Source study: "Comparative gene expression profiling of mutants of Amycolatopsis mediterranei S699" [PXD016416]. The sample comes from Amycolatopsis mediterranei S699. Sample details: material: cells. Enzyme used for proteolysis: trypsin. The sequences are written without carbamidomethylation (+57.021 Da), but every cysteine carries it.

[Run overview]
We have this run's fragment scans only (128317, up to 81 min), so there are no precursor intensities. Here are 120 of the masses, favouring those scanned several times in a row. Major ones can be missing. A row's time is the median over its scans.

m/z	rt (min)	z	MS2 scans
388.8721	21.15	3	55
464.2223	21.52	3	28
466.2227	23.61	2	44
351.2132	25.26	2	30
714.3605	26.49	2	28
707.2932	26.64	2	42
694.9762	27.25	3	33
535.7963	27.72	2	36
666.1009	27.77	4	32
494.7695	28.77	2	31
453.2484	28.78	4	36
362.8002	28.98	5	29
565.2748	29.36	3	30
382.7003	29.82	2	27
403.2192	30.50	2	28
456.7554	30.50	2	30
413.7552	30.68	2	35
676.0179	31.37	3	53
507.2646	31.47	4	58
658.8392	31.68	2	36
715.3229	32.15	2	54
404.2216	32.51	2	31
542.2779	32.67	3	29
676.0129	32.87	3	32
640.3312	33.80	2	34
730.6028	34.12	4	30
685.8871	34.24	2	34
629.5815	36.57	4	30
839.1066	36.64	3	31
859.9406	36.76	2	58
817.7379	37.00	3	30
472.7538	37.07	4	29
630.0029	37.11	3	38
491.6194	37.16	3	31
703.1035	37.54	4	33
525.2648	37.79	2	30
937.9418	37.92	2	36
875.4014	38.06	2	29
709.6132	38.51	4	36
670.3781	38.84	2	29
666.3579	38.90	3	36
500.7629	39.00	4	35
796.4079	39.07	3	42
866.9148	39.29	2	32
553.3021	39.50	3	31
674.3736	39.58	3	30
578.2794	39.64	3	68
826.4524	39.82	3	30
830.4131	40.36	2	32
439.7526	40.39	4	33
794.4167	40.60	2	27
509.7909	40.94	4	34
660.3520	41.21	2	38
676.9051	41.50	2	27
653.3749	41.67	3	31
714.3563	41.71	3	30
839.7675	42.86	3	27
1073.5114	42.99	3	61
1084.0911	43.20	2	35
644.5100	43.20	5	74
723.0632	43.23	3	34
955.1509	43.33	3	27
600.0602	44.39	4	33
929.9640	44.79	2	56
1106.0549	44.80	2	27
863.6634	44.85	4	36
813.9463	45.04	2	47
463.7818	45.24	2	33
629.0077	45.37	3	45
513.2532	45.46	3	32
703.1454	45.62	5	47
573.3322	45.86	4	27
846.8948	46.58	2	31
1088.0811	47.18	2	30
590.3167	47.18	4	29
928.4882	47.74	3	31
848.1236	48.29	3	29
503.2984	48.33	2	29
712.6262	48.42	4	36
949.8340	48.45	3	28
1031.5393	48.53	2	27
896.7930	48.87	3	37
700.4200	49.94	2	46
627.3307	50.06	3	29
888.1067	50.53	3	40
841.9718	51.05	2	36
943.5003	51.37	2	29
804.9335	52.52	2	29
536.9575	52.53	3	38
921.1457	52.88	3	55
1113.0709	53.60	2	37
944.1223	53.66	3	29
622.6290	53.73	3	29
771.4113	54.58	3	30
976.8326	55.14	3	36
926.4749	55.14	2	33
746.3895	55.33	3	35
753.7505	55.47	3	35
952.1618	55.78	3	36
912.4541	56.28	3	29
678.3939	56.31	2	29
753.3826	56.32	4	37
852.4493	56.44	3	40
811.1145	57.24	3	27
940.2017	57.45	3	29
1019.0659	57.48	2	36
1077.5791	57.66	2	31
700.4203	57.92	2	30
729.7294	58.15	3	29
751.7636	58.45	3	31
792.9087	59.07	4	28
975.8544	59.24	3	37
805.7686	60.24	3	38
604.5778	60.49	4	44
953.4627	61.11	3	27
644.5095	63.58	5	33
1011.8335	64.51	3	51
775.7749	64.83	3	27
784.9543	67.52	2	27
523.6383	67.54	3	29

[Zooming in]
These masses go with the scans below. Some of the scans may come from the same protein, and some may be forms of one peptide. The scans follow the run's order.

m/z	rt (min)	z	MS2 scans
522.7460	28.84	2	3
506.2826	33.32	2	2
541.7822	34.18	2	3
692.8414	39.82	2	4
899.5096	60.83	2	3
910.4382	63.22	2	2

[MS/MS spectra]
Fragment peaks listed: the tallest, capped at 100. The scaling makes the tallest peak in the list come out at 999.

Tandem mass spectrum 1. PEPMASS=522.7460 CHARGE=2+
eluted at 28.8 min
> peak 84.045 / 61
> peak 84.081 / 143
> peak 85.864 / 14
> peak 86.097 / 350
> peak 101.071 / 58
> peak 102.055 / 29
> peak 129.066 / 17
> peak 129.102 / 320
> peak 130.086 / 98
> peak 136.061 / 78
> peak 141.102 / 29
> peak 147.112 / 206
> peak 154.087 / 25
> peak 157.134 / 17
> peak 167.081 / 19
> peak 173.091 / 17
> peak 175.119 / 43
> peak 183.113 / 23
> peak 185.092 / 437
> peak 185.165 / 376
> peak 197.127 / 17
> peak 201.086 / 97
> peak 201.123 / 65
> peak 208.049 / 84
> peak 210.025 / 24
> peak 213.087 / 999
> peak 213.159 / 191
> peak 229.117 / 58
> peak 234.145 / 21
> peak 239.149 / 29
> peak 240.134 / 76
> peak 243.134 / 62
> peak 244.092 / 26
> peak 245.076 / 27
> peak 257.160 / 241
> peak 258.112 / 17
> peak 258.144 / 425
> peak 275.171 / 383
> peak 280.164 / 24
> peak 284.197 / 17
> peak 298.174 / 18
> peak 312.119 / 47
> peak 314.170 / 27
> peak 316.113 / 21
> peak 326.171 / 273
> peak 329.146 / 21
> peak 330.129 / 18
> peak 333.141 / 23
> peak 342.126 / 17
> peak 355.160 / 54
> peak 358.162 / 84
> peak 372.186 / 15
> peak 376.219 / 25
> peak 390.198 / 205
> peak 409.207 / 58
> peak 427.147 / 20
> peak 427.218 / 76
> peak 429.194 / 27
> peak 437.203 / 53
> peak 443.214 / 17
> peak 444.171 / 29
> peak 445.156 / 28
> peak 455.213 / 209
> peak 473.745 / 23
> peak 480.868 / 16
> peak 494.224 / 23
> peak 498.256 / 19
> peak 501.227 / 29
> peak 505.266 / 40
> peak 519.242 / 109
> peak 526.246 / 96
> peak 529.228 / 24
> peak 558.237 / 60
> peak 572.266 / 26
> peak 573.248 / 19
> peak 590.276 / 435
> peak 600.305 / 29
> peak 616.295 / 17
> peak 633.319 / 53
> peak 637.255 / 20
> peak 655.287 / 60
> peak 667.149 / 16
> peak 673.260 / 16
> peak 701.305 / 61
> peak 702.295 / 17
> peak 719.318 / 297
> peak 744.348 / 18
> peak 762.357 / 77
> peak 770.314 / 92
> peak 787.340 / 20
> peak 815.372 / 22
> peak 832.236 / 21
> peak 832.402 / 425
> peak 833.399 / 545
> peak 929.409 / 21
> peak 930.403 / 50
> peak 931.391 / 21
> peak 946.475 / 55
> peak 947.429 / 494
Ion assignments: 147.112 [y1] | 275.171 [y2] | 390.198 [y3] | 519.242 [y4] | 590.276 [y5] | 719.318 [y6] | 832.402 [y7] | 947.429 [y8] | 213.087 [b2] | 326.171 [b3] | 455.213 [b4] | 526.246 [b5] | 655.287 [b6] | 770.314 [b7] | 129.102 [y1-H2O] | 130.086 [y1-NH3] | 257.160 [y2-H2O] | 258.144 [y2-NH3] | 372.186 [y3-H2O] | 501.227 [y4-H2O] | 572.266 [y5-H2O] | 573.248 [y5-NH3] | 701.305 [y6-H2O] | 702.295 [y6-NH3] | 815.372 [y7-NH3] | 930.403 [y8-NH3] | 437.203 [b4-H2O] | 185.092 [a2] | 298.174 [a3] | 427.218 [a4] | 498.256 [a5] | 173.091 [int(EA-CO)] | 201.086 [int(EA)] | 201.123 [int(DL-CO)] | 229.117 [int(DL)] | 243.134 [int(LE)] | 244.092 [int(DQ)] | 245.076 [int(ED)] | 312.119 [int(EAE-H2O)] | 314.170 [int(LEA)] | 316.113 [int(AED)] | 330.129 [int(EAE)] | 358.162 [int(DLE)] | 429.194 [int(DLEA)] | 443.214 [int(LEAE)] | 444.171 [int(AEDQ)] | 445.156 [int(EAED)] | 84.045 [imm E-H2O] | 84.081 [imm K-NH3] | 86.097 [imm L/I] | 101.071 [imm Q] | 102.055 [imm E]
Putative IDs:
#1 PDLEAEDQK, 0.99
Another precursor seems to contribute: VLAEQEAASK/2 at m/z 523.28, with 213.159 [b2] | 234.145 [y2] | 284.197 [b3] | 376.219 [y4] | 633.319 [y6] | 762.357 [y7] | 833.399 [y8]

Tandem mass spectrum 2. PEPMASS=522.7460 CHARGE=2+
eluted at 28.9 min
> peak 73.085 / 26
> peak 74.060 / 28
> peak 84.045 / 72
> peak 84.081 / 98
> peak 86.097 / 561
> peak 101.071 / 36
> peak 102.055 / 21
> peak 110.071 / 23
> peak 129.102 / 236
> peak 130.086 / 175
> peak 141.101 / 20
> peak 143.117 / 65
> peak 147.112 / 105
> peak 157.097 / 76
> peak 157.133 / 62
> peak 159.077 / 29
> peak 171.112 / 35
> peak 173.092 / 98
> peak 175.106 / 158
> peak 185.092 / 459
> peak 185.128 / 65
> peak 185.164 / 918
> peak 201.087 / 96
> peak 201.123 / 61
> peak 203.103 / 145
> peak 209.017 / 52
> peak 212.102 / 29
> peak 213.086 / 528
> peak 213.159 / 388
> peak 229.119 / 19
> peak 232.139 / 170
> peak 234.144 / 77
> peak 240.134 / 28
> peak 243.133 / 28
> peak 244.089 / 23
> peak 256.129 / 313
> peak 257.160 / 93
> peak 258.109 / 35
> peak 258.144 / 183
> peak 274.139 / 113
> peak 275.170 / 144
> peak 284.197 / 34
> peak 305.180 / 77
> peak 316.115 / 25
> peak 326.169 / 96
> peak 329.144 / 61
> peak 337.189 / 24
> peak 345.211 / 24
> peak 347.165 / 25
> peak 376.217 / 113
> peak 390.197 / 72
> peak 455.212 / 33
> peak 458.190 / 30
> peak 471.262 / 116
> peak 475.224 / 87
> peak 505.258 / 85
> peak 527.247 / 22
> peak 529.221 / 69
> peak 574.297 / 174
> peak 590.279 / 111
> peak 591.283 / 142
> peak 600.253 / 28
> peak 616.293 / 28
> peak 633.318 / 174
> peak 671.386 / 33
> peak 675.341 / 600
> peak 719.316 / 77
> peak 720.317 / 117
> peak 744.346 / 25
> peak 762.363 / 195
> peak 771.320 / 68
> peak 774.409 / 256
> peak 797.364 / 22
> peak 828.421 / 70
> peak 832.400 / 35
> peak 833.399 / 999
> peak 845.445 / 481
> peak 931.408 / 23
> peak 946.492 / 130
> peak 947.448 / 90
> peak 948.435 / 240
Same precursor as scan 1 and at about the same time. The peaks in common include scan 1's b3, b4, y1, y2, y3, y5, y6 and y7.
Ion assignments: 147.112 [y1] | 275.170 [y2] | 390.197 [y3] | 590.279 [y5] | 719.316 [y6] | 832.400 [y7] | 213.086 [b2] | 326.169 [b3] | 455.212 [b4] | 129.102 [y1-H2O] | 130.086 [y1-NH3] | 257.160 [y2-H2O] | 258.144 [y2-NH3] | 185.092 [a2] | 316.115 [int(AED)] | 84.045 [imm E-H2O] | 84.081 [imm K-NH3] | 86.097 [imm L/I] | 101.071 [imm Q] | 102.055 [imm E]
Putative IDs:
#1 PDLEAEDQK, 0.99
Another precursor seems to contribute: VLAEQEAASK/2 at m/z 523.28, with 213.159 [b2] | 234.144 [y2] | 284.197 [b3] | 305.180 [y3] | 376.217 [y4] | 505.258 [y5] | 633.318 [y6] | 762.363 [y7] | 833.399 [y8]

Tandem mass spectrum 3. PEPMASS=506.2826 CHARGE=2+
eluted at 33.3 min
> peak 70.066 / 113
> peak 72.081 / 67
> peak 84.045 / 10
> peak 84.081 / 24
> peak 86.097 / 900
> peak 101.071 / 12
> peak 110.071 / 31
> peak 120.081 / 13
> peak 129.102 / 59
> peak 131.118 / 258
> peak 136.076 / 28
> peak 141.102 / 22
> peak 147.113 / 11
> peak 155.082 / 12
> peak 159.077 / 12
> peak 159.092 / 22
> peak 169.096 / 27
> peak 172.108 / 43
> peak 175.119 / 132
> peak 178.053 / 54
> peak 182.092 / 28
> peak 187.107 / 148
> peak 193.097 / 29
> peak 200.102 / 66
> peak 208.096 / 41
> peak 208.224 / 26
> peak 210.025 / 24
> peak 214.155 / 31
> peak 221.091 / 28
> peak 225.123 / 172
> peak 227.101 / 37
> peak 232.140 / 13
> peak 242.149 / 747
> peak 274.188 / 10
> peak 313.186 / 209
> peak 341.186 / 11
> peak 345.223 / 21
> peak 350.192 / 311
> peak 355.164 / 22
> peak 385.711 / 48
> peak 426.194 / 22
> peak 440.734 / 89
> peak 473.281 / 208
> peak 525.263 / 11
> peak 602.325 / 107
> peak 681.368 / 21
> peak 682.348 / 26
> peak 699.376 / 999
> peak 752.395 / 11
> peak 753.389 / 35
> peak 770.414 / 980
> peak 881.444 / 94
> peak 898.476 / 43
Ion assignments: 175.119 [y1] | 274.188 [y2] | 345.223 [y3] | 473.281 [y5] | 602.325 [y6] | 699.376 [y7] | 350.192 [y7^2+] | 770.414 [y8] | 385.711 [y8^2+] | 898.476 [y9] | 242.149 [b2] | 313.186 [b3] | 681.368 [y7-H2O] | 682.348 [y7-NH3] | 341.186 [y7-H2O^2+] | 753.389 [y8-NH3] | 881.444 [y9-NH3] | 440.734 [y9-H2O^2+] | 225.123 [b2-NH3] | 214.155 [a2] | 141.102 [int(AP-CO)] | 169.096 [int(AP)] | 172.108 [int(QA-CO)] | 200.102 [int(QA)] | 227.101 [int(PE)] | 426.194 [int(QAPE)] | 525.263 [int(PEGAAV)] | 70.066 [imm P] | 72.081 [imm V] | 84.045 [imm E-H2O] | 86.097 [imm L/I] | 101.071 [imm Q]
Putative IDs:
#1 IQAPEGAAVR, 0.99

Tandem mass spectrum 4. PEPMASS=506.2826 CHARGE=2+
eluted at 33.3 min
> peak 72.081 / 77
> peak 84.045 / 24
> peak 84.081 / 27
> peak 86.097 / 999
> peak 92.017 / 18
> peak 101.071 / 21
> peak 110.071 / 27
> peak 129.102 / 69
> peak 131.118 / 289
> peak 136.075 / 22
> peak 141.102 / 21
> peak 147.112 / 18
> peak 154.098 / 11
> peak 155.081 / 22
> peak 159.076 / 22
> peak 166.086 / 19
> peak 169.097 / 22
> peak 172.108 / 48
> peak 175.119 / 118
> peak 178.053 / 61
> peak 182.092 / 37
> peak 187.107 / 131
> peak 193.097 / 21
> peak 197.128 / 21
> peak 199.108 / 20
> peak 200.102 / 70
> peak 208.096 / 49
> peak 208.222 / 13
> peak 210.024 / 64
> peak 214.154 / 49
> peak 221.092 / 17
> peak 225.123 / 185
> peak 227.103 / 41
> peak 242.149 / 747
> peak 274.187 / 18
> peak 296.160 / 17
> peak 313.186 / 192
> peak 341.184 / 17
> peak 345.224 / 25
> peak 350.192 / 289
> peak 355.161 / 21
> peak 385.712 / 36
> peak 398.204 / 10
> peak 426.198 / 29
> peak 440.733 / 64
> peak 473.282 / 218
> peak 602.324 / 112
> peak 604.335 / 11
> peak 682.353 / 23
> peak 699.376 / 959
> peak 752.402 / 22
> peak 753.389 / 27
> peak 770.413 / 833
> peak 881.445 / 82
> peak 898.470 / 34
Same precursor as scan 3 and at about the same time. Recurring here: scan 3's y3, y5, y6, y7, y7^2+, y8, y8^2+ and y9.
Ion assignments: 175.119 [y1] | 274.187 [y2] | 345.224 [y3] | 473.282 [y5] | 602.324 [y6] | 699.376 [y7] | 350.192 [y7^2+] | 770.413 [y8] | 385.712 [y8^2+] | 898.470 [y9] | 242.149 [b2] | 313.186 [b3] | 682.353 [y7-NH3] | 341.184 [y7-H2O^2+] | 752.402 [y8-H2O] | 753.389 [y8-NH3] | 881.445 [y9-NH3] | 440.733 [y9-H2O^2+] | 225.123 [b2-NH3] | 296.160 [b3-NH3] | 214.154 [a2] | 141.102 [int(AP-CO)] | 169.097 [int(AP)] | 172.108 [int(QA-CO)] | 199.108 [int(PE-CO)] | 200.102 [int(QA)] | 227.103 [int(PE)] | 355.161 [int(APEG)] | 426.198 [int(QAPE)] | 72.081 [imm V] | 84.045 [imm E-H2O] | 86.097 [imm L/I] | 101.071 [imm Q]
Putative IDs:
#1 IQAPEGAAVR, 0.99

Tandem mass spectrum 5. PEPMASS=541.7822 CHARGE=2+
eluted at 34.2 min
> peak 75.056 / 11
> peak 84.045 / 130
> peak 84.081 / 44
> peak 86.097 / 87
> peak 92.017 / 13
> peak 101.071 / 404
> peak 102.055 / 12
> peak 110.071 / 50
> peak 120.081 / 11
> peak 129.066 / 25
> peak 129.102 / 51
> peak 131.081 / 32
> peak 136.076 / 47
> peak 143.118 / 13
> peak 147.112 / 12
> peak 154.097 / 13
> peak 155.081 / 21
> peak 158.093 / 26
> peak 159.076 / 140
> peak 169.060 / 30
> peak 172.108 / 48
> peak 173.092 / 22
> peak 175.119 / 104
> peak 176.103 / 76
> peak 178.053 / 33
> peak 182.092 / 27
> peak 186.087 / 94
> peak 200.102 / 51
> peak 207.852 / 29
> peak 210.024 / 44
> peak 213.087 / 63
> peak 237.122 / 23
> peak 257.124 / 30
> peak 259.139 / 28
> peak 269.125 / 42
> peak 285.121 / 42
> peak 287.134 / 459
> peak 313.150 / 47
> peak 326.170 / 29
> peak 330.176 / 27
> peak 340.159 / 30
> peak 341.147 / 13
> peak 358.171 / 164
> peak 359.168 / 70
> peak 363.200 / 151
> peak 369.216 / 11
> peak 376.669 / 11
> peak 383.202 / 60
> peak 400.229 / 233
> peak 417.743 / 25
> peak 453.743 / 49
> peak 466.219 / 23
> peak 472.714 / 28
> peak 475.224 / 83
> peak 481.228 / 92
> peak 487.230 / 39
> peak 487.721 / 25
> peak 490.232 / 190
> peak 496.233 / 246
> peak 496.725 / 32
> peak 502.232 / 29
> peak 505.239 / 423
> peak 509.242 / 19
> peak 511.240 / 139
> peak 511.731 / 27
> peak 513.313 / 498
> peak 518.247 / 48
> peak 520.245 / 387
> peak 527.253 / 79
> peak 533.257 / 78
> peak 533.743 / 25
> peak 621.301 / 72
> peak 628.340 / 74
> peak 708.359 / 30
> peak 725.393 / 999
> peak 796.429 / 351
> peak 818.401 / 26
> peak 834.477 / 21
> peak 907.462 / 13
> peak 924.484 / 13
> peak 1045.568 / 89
Ion assignments: 175.119 [y1] | 400.229 [y4] | 513.313 [y5] | 628.340 [y6] | 725.393 [y7] | 363.200 [y7^2+] | 796.429 [y8] | 924.484 [y9] | 159.076 [b2] | 287.134 [b3] | 358.171 [b4] | 158.093 [y1-NH3] | 383.202 [y4-NH3] | 708.359 [y7-NH3] | 907.462 [y9-NH3] | 453.743 [y9-H2O^2+] | 269.125 [b3-H2O] | 340.159 [b4-H2O] | 341.147 [b4-NH3] | 131.081 [a2] | 259.139 [a3] | 330.176 [a4] | 129.066 [int(GA)] | 155.081 [int(PG)] | 172.108 [int(QA-CO)] | 186.087 [int(GQ)] | 200.102 [int(QA)] | 213.087 [int(PD)] | 257.124 [int(GQA)] | 326.170 [int(PDL)] | 84.045 [imm Q-NH3] | 86.097 [imm L/I] | 101.071 [imm Q]
Putative IDs:
#1 TGQAPDLPGAR, 0.99

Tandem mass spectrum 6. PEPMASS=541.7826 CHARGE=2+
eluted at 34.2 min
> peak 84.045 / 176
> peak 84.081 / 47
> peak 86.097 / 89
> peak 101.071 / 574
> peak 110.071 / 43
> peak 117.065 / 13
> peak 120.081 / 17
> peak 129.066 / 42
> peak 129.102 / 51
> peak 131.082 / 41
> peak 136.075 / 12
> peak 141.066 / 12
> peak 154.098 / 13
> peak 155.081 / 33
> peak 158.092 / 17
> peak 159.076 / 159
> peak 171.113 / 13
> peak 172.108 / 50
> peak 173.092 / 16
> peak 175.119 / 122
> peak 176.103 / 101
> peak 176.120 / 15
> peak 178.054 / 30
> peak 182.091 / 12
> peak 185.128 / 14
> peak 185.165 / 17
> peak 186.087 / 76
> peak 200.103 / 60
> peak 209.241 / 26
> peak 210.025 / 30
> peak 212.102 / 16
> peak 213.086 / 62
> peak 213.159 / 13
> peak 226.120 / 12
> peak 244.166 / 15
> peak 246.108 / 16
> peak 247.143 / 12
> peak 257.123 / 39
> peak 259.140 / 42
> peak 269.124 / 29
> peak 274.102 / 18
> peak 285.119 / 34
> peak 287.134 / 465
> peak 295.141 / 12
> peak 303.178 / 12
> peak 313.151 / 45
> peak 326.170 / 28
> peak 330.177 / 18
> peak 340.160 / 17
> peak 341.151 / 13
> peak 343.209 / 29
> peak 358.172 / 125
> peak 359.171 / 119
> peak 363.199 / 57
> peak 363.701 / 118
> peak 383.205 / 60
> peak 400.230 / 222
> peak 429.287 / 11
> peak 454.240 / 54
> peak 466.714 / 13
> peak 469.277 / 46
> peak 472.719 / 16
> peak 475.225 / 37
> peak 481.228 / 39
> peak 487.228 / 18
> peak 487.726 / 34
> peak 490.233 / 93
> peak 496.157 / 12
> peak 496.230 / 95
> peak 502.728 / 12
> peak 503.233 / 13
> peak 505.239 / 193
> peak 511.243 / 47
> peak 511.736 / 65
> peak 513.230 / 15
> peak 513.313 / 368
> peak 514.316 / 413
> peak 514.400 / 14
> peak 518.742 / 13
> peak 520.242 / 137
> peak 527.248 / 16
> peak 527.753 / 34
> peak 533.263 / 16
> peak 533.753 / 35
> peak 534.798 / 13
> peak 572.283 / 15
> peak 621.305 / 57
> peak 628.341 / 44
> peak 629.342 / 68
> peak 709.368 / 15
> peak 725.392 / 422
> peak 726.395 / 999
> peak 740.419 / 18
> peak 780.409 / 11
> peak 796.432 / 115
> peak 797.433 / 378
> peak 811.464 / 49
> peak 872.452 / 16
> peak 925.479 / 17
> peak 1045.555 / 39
The same precursor as scan 5 and at about the same time. Shared peaks include scan 5's b4, y1, y4, y5, y6, y7, y7^2+ and y8.
Ion assignments: 175.119 [y1] | 303.178 [y3] | 400.230 [y4] | 513.313 [y5] | 628.341 [y6] | 725.392 [y7] | 363.199 [y7^2+] | 796.432 [y8] | 159.076 [b2] | 287.134 [b3] | 358.172 [b4] | 158.092 [y1-NH3] | 383.205 [y4-NH3] | 141.066 [b2-H2O] | 269.124 [b3-H2O] | 340.160 [b4-H2O] | 131.082 [a2] | 259.140 [a3] | 330.177 [a4] | 533.263 [parent-NH3^2+] | 226.120 [int(PGA)] | 257.123 [int(GQA)] | 326.170 [int(PDL)] | 84.045 [imm Q-NH3] | 86.097 [imm L/I] | 101.071 [imm Q] | 176.120 [y1 13C]
Putative IDs:
#1 TGQAPDLPGAR, 0.99

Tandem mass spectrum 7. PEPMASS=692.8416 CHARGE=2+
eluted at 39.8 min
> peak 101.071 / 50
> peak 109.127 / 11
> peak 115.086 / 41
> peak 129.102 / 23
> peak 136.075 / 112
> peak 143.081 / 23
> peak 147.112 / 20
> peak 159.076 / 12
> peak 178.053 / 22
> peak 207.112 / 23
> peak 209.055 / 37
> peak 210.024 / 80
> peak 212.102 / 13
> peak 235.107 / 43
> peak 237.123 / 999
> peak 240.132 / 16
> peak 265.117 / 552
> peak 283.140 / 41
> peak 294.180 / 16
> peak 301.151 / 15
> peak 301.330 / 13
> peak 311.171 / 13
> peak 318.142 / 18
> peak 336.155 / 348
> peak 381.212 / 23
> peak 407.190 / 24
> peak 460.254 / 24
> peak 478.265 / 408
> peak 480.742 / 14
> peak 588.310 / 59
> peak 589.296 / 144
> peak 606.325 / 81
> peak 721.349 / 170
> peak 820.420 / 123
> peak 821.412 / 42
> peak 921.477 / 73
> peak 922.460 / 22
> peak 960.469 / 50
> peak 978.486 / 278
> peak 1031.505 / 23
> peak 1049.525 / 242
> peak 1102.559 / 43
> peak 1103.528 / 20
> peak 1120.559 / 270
Ion assignments: 147.112 [y1] | 294.180 [y2] | 381.212 [y3] | 478.265 [y4] | 606.325 [y5] | 721.349 [y6] | 820.420 [y7] | 978.486 [y9] | 1049.525 [y10] | 1120.559 [y11] | 265.117 [b2] | 336.155 [b3] | 407.190 [b4] | 129.102 [y1-H2O] | 460.254 [y4-H2O] | 588.310 [y5-H2O] | 589.296 [y5-NH3] | 960.469 [y9-H2O] | 480.742 [y9-H2O^2+] | 1031.505 [y10-H2O] | 1102.559 [y11-H2O] | 1103.528 [y11-NH3] | 318.142 [b3-H2O] | 237.123 [a2] | 115.086 [int(AA-CO)] | 143.081 [int(AA)] | 159.076 [int(GT)] | 207.112 [int(YA-CO)] | 235.107 [int(YA)] | 301.151 [int(AAGT)] | 101.071 [imm Q] | 136.075 [imm Y]
Putative IDs:
#1 TYAAGTVDQPSFK, 0.99

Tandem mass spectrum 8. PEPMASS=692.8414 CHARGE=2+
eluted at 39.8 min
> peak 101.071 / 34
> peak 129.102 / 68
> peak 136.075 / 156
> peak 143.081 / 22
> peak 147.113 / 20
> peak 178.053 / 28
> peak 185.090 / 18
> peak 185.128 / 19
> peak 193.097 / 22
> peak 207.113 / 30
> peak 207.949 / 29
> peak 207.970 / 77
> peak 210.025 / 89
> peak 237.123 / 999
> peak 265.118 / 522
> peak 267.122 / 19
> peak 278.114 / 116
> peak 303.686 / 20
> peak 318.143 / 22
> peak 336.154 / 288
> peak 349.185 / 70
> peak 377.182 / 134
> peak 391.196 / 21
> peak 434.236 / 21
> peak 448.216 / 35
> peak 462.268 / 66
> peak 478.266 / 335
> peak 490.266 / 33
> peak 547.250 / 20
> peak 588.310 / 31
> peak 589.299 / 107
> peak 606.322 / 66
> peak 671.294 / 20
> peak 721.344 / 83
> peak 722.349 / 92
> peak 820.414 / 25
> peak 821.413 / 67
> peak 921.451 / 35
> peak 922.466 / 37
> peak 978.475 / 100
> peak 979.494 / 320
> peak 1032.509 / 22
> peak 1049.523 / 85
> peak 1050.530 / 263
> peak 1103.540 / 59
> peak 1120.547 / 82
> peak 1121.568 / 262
The same precursor as scan 7 and at about the same time. Shared peaks include scan 7's y1, y4, y5, y6, y7, y9, y10 and y11.
Ion assignments: 147.113 [y1] | 478.266 [y4] | 606.322 [y5] | 721.344 [y6] | 820.414 [y7] | 921.451 [y8] | 978.475 [y9] | 1049.523 [y10] | 1120.547 [y11] | 265.118 [b2] | 336.154 [b3] | 129.102 [y1-H2O] | 588.310 [y5-H2O] | 589.299 [y5-NH3] | 1032.509 [y10-NH3] | 1103.540 [y11-NH3] | 318.143 [b3-H2O] | 547.250 [b6-H2O] | 237.123 [a2] | 143.081 [int(AA)] | 185.090 [int(PS)] | 101.071 [imm Q] | 136.075 [imm Y]
Putative IDs:
#1 TYAAGTVDQPSFK, 0.99

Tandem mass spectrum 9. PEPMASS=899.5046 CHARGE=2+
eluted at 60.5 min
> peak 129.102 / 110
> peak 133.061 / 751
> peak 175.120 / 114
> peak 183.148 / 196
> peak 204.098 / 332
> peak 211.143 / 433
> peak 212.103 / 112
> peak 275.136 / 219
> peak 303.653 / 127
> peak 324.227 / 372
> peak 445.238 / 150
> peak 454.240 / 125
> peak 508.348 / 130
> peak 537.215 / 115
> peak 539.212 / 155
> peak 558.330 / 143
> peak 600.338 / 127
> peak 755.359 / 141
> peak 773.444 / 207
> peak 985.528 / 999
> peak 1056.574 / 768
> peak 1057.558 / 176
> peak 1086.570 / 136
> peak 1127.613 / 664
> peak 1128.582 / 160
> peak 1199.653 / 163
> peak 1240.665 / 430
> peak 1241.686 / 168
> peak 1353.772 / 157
Ion assignments: 175.120 [y1] | 773.444 [y7] | 985.528 [y9] | 1056.574 [y10] | 1127.613 [y11] | 1240.665 [y12] | 1353.772 [y13] | 445.238 [b4] | 558.330 [b5] | 183.148 [int(PI-CO)] | 211.143 [int(PI)] | 324.227 [int(PII)] | 508.348 [int(PIILA)]
Putative IDs:
#1 YAPIILAAPDGTVLEVR, 0.90

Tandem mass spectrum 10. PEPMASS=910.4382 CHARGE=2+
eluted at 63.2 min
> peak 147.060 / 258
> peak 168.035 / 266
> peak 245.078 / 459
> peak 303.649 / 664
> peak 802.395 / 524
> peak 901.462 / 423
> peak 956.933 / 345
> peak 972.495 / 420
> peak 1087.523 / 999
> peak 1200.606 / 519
Ion assignments: 802.395 [y7] | 901.462 [y8] | 972.495 [y9] | 1087.523 [y10] | 1200.606 [y11]
Putative IDs:
#1 EVDEFLDAVEDQLAAR, 0.90

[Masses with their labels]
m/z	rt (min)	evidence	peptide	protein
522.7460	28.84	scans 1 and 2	PDLEAEDQK	Cytidine deaminase (A0A9R0UC00)
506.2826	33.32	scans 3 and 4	IQAPEGAAVR	Cytidine deaminase (A0A9R0UC00)
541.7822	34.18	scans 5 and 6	TGQAPDLPGAR	Cell wall synthesis protein Wag31 (A0A9R0UDM1)
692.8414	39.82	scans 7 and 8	TYAAGTVDQPSFK	Cytidine deaminase (A0A9R0UC00)
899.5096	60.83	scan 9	YAPIILAAPDGTVLEVR	Cytidine deaminase (A0A9R0UC00)
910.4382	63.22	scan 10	EVDEFLDAVEDQLAAR	Cell wall synthesis protein Wag31 (A0A9R0UDM1)

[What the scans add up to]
- Scans 1, 2, 3, 4, 7, 8 and 9: 4 peptides of Cytidine deaminase (RAM_33975, A0A9R0UC00). These scans cover residues 2-10, 22-31, 37-49 and 94-110 of its 112 residues.
- Scans 5, 6 and 10: 2 peptides of Cell wall synthesis protein Wag31 (RAM_42330, A0A9R0UDM1). These scans cover residues 69-95 of its 118 residues.